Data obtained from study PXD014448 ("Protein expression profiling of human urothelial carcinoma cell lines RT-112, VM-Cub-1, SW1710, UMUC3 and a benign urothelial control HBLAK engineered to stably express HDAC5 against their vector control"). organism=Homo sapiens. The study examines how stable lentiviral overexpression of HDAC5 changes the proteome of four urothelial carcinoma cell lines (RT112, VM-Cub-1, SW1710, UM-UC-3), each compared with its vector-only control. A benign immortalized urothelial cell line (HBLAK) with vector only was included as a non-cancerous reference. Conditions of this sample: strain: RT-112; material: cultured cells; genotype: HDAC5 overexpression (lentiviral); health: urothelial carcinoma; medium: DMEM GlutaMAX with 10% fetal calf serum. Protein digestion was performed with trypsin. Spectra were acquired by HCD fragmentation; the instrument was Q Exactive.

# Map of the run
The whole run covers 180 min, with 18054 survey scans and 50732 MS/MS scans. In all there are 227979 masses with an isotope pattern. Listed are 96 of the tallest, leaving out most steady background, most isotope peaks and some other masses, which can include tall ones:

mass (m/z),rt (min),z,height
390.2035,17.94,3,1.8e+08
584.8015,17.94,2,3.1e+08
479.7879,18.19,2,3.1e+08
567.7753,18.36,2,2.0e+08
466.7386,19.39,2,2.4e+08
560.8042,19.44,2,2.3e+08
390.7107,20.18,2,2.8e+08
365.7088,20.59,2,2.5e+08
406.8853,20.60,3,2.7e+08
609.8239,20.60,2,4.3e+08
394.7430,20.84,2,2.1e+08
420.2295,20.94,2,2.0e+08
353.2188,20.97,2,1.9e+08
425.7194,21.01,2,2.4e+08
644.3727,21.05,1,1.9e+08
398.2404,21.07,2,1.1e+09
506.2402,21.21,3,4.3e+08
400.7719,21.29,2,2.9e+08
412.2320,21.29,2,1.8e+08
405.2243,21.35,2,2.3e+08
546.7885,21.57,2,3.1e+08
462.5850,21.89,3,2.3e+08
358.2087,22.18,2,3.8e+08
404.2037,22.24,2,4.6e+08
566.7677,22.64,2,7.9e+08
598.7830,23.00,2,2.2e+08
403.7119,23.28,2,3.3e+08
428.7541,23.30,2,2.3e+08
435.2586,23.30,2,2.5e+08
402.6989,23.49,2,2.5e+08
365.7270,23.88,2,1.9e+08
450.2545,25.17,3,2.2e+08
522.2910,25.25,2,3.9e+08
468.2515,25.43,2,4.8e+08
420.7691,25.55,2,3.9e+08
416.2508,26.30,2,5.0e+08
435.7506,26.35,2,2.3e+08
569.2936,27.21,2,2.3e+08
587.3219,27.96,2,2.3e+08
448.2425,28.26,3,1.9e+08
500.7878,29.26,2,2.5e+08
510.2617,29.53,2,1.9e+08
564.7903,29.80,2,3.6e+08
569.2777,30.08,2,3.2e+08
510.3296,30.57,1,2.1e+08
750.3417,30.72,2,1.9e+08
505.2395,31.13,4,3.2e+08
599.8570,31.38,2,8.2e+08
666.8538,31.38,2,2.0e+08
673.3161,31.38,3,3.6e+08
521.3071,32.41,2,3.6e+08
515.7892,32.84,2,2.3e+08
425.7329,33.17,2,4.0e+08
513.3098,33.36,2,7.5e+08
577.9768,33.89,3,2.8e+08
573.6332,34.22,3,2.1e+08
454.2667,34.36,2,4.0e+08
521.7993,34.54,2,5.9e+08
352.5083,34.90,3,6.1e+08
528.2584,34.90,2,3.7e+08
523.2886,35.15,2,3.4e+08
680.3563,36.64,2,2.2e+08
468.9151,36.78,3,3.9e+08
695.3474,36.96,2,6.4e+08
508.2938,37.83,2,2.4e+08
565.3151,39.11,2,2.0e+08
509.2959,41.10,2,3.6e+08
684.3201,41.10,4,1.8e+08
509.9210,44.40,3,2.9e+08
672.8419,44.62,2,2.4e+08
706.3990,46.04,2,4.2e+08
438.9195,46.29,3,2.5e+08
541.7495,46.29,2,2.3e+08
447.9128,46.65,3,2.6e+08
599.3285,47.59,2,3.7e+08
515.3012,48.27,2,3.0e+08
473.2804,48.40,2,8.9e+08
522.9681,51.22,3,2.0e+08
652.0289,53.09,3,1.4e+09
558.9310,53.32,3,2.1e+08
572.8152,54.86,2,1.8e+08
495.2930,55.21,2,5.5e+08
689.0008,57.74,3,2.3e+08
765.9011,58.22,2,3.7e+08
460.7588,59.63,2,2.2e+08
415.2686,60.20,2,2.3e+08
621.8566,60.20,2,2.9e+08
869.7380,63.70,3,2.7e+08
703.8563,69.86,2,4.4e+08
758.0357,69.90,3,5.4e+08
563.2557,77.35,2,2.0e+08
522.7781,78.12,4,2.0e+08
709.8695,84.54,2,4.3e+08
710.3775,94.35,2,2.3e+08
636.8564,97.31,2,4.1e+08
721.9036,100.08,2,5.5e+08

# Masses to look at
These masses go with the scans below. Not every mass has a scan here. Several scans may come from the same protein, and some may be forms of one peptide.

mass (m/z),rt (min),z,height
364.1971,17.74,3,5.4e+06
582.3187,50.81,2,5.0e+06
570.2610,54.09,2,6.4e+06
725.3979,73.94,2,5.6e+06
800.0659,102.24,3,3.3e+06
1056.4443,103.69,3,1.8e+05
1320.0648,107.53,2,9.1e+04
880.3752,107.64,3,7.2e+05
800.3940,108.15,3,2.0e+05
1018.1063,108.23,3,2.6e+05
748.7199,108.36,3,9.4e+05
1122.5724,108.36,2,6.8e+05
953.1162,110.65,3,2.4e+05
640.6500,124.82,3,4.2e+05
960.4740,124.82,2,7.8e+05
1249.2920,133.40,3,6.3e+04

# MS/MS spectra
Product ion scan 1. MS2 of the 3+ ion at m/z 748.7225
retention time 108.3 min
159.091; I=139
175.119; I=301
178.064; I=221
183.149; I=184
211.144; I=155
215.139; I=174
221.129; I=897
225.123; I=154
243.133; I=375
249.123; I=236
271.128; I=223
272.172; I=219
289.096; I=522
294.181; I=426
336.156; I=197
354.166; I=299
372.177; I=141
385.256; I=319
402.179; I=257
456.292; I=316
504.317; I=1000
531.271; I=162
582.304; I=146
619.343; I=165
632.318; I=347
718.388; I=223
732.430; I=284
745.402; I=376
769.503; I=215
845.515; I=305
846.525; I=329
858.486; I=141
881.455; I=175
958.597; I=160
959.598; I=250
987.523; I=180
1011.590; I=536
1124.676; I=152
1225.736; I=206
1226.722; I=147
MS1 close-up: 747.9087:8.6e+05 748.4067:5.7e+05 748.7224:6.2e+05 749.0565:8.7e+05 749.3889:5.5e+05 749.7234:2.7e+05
Rank 1: IEEDVVVTDSGIELLTC[Carbamidomethyl]VPR
Confidence: probable, 90%
From: Xaa-Pro dipeptidase (PEPD, P12955)
Ion assignments: 175.119 -> y1, 215.139 -> a2, 225.123 -> b2-H2O, 243.133 -> b2, 272.172 -> y2, 354.166 -> b3-H2O, 372.177 -> b3, 531.271 -> y4, 632.318 -> y5, 745.402 -> y6, 858.486 -> y7, 987.523 -> y8
Probable co-eluting peptide: TFC[Carbamidomethyl]QLILDPIFK [z=2] - 249.123 -> b2, 294.181 -> y2, 504.317 -> y4, 619.343 -> y5, 732.430 -> y6, 845.515 -> y7, 958.597 -> y8

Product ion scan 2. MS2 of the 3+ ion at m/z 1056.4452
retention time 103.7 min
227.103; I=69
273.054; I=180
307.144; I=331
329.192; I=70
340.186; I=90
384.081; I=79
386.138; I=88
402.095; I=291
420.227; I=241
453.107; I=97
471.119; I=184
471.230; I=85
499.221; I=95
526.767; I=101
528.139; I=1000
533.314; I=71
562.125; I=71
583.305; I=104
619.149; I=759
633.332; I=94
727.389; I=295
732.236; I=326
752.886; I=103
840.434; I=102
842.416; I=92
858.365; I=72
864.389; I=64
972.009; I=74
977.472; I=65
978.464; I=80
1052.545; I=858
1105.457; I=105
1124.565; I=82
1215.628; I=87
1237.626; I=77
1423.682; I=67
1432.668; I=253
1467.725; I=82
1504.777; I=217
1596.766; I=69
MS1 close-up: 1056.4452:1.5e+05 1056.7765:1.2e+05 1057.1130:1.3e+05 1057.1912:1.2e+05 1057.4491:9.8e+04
Rank 1: C[Pyro-carbamidomethyl]EEC[Carbamidomethyl]GLLLSSEGEC[Carbamidomethyl]QGC[Carbamidomethyl]YPLDGHILC[Carbamidomethyl]K
Confidence: likely, 75%
Not ruled out: other - unlikely, 25%
From: Thyroid receptor-interacting protein 6 (TRIP6, Q15654), if the peptide is right
Ion assignments: 273.054 -> b2, 307.144 -> y2, 384.081 -> b3-H2O, 402.095 -> b3, 420.227 -> y3, 533.314 -> y4, 562.125 -> b4, 619.149 -> b5, 633.332 -> int PLDGHI, 727.389 -> y6, 732.236 -> b6, 842.416 -> y7, 1052.545 -> y9, 1105.457 -> y19^2, 1215.628 -> y10, 1432.668 -> y12

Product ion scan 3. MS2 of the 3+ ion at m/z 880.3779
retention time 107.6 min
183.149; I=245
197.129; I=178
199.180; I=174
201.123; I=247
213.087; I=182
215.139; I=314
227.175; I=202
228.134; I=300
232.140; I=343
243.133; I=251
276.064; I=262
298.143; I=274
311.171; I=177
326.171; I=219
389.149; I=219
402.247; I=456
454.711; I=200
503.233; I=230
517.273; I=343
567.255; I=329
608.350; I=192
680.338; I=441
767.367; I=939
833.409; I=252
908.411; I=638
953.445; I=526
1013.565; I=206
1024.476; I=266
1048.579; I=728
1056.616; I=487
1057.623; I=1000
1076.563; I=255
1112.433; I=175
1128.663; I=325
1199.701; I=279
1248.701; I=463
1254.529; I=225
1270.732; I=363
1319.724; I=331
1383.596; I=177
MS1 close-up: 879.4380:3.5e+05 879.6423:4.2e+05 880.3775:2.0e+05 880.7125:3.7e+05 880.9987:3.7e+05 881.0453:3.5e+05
Rank 1: ELTC[Carbamidomethyl]PPGWEWEDDAWSYDINR
Confidence: probable, 90%
From: Myoferlin (MYOF, Q9NZM1)
Ion assignments: 215.139 -> a2, 243.133 -> b2, 326.171 -> b3-H2O, 402.247 -> y3, 517.273 -> y4, 567.255 -> int PPGWE, 680.338 -> y5, 767.367 -> y6, 953.445 -> y7, 1024.476 -> y8, 1254.529 -> y10, 1383.596 -> y11

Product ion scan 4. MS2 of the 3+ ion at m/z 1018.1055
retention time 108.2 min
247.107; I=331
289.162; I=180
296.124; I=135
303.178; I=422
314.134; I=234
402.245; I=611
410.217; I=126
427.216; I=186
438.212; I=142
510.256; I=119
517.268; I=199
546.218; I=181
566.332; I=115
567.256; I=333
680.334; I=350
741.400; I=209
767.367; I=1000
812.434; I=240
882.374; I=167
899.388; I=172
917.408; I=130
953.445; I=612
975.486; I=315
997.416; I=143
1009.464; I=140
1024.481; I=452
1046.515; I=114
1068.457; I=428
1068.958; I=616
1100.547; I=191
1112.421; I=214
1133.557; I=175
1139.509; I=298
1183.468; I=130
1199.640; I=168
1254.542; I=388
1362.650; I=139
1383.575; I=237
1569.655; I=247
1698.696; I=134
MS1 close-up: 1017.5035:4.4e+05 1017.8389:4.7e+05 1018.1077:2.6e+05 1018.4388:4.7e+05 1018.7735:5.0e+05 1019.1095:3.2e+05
Against scan 3, the neutral mass is about 413.18 Da heavier. Shared peaks include that scan's y3, y4, y5, y6, y7, y8, y10 and y11.
Rank 1: AASPSELTC[Carbamidomethyl]PPGWEWEDDAWSYDINR
Confidence: confident, 99%
From: Myoferlin (MYOF, Q9NZM1)
Ion assignments: 289.162 -> y2, 296.124 -> int PSE-H2O, 314.134 -> int PSE, 402.245 -> y3, 427.216 -> int PSEL, 438.212 -> int PPGW, 517.268 -> y4, 567.256 -> int PPGWE, 680.334 -> y5, 767.367 -> y6, 899.388 -> b9-H2O, 917.408 -> b9, 953.445 -> y7, 1024.481 -> y8, 1068.457 -> y17^2, 1068.958 -> y17^2+i, 1139.509 -> y9, 1254.542 -> y10, 1383.575 -> y11, 1569.655 -> y12, 1698.696 -> y13

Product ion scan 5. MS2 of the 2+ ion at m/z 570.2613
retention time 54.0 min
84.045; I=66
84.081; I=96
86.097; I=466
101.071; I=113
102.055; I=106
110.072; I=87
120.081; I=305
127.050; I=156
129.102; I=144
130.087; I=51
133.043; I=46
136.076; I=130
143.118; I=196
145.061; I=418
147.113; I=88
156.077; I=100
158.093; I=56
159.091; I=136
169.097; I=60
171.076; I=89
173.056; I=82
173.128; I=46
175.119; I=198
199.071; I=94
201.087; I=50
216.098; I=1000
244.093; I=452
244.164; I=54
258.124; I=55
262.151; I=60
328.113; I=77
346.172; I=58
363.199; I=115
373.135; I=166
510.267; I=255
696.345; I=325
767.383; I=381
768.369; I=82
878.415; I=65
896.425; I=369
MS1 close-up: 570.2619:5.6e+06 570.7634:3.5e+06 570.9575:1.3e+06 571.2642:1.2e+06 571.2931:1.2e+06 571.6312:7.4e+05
Rank 1: [Carbamidomethyl]-DAEAWFTSR
Confidence: probable, 85%
Not ruled out: other - unlikely, 15%
From: Keratin, type I cytoskeletal 19 (KRT19, P08727) (or a close relative)
Ion assignments: 84.045 -> imm E-H2O, 102.055 -> imm E, 120.081 -> imm F, 145.061 -> a1, 158.093 -> y1-NH3, 159.091 -> imm W, 173.056 -> b1, 175.119 -> y1, 201.087 -> int AE, 216.098 -> a2, 244.093 -> b2, 258.124 -> int AW, 262.151 -> y2, 346.172 -> y3-NH3, 363.199 -> y3, 373.135 -> b3, 510.267 -> y4, 696.345 -> y5, 767.383 -> y6, 878.415 -> y7-H2O, 896.425 -> y7

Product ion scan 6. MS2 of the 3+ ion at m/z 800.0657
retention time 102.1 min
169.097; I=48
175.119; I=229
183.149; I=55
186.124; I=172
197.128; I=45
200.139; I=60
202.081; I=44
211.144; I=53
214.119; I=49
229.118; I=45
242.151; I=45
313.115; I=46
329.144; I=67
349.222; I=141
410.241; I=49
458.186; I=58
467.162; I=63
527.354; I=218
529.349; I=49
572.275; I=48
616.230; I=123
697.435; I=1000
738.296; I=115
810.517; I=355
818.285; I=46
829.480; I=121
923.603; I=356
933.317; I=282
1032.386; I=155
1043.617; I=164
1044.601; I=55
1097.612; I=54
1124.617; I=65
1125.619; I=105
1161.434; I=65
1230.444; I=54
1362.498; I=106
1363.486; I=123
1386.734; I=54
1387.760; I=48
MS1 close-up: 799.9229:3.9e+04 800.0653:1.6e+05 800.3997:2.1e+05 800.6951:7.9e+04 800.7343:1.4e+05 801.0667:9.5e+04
Rank 1: DRDNDSDDVESNLLLPAGIALR
Confidence: confident, 99%
From: Myoferlin (MYOF, Q9NZM1)
Ion assignments: 169.097 -> int PA, 175.119 -> y1, 183.149 -> int LP-CO, 202.081 -> int SN, 211.144 -> int LP, 229.118 -> int VE, 242.151 -> int AGI, 349.222 -> y7^2, 410.241 -> int PAGIA, 467.162 -> b8^2, 529.349 -> y5, 616.230 -> b5, 697.435 -> y7, 738.296 -> b13^2, 810.517 -> y8, 818.285 -> b7, 923.603 -> y9, 933.317 -> b8, 1032.386 -> b9, 1161.434 -> b10, 1230.444 -> b11-H2O, 1362.498 -> b12

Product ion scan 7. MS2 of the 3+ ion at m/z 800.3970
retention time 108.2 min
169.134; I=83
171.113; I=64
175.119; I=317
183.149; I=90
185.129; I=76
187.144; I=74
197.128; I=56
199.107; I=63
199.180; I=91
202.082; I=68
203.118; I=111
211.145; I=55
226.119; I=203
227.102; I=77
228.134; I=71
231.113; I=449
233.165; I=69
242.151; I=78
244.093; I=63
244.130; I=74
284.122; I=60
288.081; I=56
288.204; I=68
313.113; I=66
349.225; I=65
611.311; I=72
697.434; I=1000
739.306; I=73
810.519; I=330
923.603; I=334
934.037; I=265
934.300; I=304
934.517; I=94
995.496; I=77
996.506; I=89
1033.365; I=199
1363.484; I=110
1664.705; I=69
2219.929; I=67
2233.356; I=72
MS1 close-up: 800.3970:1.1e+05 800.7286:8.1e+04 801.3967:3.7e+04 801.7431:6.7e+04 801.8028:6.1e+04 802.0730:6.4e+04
Compared with scan 6, the neutral mass is about 0.99 Da heavier. Recurring here: scan 6's y1, y7, y7^2, y8 and y9. Moved by the same mass: scan 6's b8 to 934.300, b9 to 1033.365, b12 to 1363.484.
Rank 1: DRDN[Deamidated]DSDDVESNLLLPAGIALR
Confidence: likely, 80%
Not ruled out: other - unlikely, 20%
From: Myoferlin (MYOF, Q9NZM1), if the peptide is right
Ion assignments: 171.113 -> int GI, 175.119 -> y1, 183.149 -> int LP-CO, 185.129 -> int IA, 202.082 -> int SN, 211.145 -> int LP, 226.119 -> int PAG, 228.134 -> int NL, 242.151 -> int AGI, 288.204 -> y2, 349.225 -> y7^2, 697.434 -> y7, 810.519 -> y8, 923.603 -> y9, 934.300 -> b8, 1033.365 -> b9, 1363.484 -> b12

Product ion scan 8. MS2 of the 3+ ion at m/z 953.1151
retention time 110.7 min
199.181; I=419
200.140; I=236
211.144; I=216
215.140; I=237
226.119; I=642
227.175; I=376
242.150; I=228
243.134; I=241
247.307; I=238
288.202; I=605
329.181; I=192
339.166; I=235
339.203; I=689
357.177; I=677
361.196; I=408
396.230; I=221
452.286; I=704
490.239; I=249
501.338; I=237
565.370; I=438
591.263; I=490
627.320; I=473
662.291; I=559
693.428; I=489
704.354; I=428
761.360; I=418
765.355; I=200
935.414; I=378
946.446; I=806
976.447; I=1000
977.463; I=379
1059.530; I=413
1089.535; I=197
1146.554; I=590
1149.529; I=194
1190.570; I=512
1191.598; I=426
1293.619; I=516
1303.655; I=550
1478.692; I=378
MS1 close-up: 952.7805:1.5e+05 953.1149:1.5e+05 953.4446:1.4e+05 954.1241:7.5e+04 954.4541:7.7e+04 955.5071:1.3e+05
Rank 1: QVTC[Carbamidomethyl]YITEGDPLGQFGISQVGDEWR with an M+2 precursor
Confidence: probable, 90%
From: Protocadherin Fat 2 (FAT2, Q9NYQ8)
Ion assignments: 200.140 -> a2, 329.181 -> b3, 361.196 -> y2, 490.239 -> y3, 662.291 -> y5, 761.360 -> y6, 765.355 -> b6, 946.446 -> prec-H2O^3, 976.447 -> y8, 1089.535 -> y9, 1146.554 -> y10, 1293.619 -> y11, 1478.692 -> y13

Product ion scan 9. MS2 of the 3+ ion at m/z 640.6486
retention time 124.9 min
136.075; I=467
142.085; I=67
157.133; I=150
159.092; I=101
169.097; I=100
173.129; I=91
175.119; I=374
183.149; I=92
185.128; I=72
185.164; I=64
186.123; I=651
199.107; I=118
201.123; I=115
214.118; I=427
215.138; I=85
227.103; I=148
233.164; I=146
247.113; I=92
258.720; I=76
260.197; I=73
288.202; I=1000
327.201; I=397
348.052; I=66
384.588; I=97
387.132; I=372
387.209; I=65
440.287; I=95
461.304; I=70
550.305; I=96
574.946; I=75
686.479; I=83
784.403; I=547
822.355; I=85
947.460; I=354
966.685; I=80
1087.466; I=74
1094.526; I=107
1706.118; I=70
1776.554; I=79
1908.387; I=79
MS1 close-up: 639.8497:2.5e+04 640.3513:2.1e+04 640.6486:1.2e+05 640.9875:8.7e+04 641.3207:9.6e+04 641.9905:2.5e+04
Rank 1: NVLLPEC[Carbamidomethyl]FYSFFDLR
Confidence: confident, 99%
From: Epithelial splicing regulatory protein 1 (ESRP1, Q6NXG1)
Ion assignments: 136.075 -> imm Y, 175.119 -> y1, 186.123 -> a2, 199.107 -> int PE-CO, 214.118 -> b2, 227.103 -> int PE, 288.202 -> y2, 327.201 -> b3, 387.132 -> int PEC[Carbamidomethyl], 440.287 -> b4, 784.403 -> y6, 947.460 -> y7, 1094.526 -> y8

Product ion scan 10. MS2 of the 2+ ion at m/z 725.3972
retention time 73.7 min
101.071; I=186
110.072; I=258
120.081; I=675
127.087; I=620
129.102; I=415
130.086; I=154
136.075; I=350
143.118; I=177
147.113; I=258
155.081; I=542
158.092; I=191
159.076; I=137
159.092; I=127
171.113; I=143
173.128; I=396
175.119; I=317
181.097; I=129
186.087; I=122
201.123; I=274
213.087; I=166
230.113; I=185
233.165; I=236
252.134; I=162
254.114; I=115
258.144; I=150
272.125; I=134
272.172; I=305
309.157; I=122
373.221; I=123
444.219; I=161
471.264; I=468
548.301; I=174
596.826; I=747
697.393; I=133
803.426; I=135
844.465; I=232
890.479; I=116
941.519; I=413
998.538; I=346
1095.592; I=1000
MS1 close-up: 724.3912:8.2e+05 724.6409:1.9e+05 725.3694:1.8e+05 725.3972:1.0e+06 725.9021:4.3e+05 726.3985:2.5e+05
Rank 1: SLGPPGPPFNITPR
Confidence: confident, 99%
From: Myoferlin (MYOF, Q9NZM1)
Ion assignments: 120.081 -> imm F, 127.087 -> int GP-CO, 143.118 -> int LG-CO, 155.081 -> int GP, 158.092 -> y1-NH3, 171.113 -> int LG, 173.128 -> a2, 175.119 -> y1, 201.123 -> b2, 252.134 -> int GPP, 258.144 -> b3, 272.172 -> y2, 309.157 -> int GPPG, 373.221 -> y3, 471.264 -> y8^2, 548.301 -> y10^2, 596.826 -> y11^2, 844.465 -> y7, 941.519 -> y8, 998.538 -> y9, 1095.592 -> y10

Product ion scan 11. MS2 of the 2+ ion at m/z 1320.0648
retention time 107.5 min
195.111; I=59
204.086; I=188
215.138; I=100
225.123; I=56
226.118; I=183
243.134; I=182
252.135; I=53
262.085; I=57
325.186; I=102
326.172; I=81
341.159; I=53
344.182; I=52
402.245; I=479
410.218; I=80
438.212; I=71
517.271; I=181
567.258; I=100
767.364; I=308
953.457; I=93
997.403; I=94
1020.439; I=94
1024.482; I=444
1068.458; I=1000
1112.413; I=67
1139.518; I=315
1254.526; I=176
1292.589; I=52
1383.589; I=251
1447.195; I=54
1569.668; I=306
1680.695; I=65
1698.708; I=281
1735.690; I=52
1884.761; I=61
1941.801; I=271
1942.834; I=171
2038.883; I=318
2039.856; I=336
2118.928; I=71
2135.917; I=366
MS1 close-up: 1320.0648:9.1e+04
The same neutral mass as scan 3, in a different charge state and at about the same time. Shared peaks include that scan's b2, y3, y4, y6, y7, y8, y10 and y11.
Rank 1: ELTC[Carbamidomethyl]PPGWEWEDDAWSYDINR
Confidence: confident, 99%
From: Myoferlin (MYOF, Q9NZM1)
Ion assignments: 195.111 -> int PP, 215.138 -> a2, 225.123 -> b2-H2O, 243.134 -> b2, 252.135 -> int PPG, 262.085 -> int TC[Carbamidomethyl], 326.172 -> b3-H2O, 341.159 -> int PGW, 344.182 -> b3, 402.245 -> y3, 438.212 -> int PPGW, 517.271 -> y4, 567.258 -> int PPGWE, 767.364 -> y6, 953.457 -> y7, 1024.482 -> y8, 1068.458 -> y17^2, 1139.518 -> y9, 1254.526 -> y10, 1383.589 -> y11, 1569.668 -> y12, 1680.695 -> y13-H2O, 1698.708 -> y13, 1884.761 -> y14, 1941.801 -> y15, 2038.883 -> y16, 2135.917 -> y17

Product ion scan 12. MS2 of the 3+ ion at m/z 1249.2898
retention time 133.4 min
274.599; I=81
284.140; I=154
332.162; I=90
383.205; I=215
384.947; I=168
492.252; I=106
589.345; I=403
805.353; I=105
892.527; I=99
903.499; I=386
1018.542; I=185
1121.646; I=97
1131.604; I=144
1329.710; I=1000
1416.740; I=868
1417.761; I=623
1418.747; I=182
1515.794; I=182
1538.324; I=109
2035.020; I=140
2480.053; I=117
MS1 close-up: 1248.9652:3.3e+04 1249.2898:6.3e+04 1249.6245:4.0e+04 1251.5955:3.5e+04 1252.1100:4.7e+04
Rank 1: TYNDLSQYPVFPWVLQDYVSPTLDLSNPAVFR with an M+1 precursor
Confidence: likely, 65%
Not ruled out: TYN[Deamidated]DLSQYPVFPWVLQDYVSPTLDLSNPAVFR - unlikely, 15%; TYNDLSQ[Deamidated]YPVFPWVLQDYVSPTLDLSNPAVFR - unlikely, 5%
Deamidation and a 13C precursor both add about 1 Da.
From: Neurobeachin-like protein 2 (NBEAL2, Q6ZNJ1)
Ion assignments, taking the likeliest candidate: 284.140 -> int PW, 383.205 -> int PWV, 589.345 -> y5, 903.499 -> y8, 1018.542 -> y9, 1131.604 -> y10, 1329.710 -> y12, 1416.740 -> y13, 1515.794 -> y14, 2035.020 -> y18

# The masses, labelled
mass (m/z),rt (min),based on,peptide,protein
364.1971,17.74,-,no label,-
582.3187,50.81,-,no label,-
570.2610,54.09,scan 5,[Carbamidomethyl]-DAEAWFTSR,KRT19 (or a close relative)
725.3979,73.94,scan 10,SLGPPGPPFNITPR,MYOF
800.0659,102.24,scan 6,DRDNDSDDVESNLLLPAGIALR,MYOF
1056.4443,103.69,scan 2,C[Pyro-carbamidomethyl]EEC[Carbamidomethyl]GLLLSSEGEC[Carbamidomethyl]QGC[Carbamidomethyl]YPLDGHILC[Carbamidomethyl]K (uncertain),"TRIP6, if the peptide is right"
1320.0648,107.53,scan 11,ELTC[Carbamidomethyl]PPGWEWEDDAWSYDINR,MYOF
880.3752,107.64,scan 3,ELTC[Carbamidomethyl]PPGWEWEDDAWSYDINR,MYOF
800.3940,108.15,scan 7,DRDN[Deamidated]DSDDVESNLLLPAGIALR (uncertain),"MYOF, if the peptide is right"
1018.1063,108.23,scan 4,AASPSELTC[Carbamidomethyl]PPGWEWEDDAWSYDINR,MYOF
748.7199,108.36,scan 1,IEEDVVVTDSGIELLTC[Carbamidomethyl]VPR,PEPD
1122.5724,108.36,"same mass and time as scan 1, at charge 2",IEEDVVVTDSGIELLTC[Carbamidomethyl]VPR,PEPD
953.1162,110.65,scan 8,QVTC[Carbamidomethyl]YITEGDPLGQFGISQVGDEWR with an M+2 precursor,FAT2
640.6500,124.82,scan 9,NVLLPEC[Carbamidomethyl]FYSFFDLR,ESRP1
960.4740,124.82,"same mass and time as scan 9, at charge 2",NVLLPEC[Carbamidomethyl]FYSFFDLR,ESRP1
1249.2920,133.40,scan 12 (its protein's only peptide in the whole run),TYNDLSQYPVFPWVLQDYVSPTLDLSNPAVFR with an M+1 precursor (uncertain),NBEAL2 (rests on one peptide)

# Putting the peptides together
- Scans 3, 4, 6, 10 and 11: 4 peptides of Myoferlin (MYOF, Q9NZM1). These scans cover residues 335-356, 961-986 and 1770-1783 of its 2061 residues. Scan 7 may belong here too.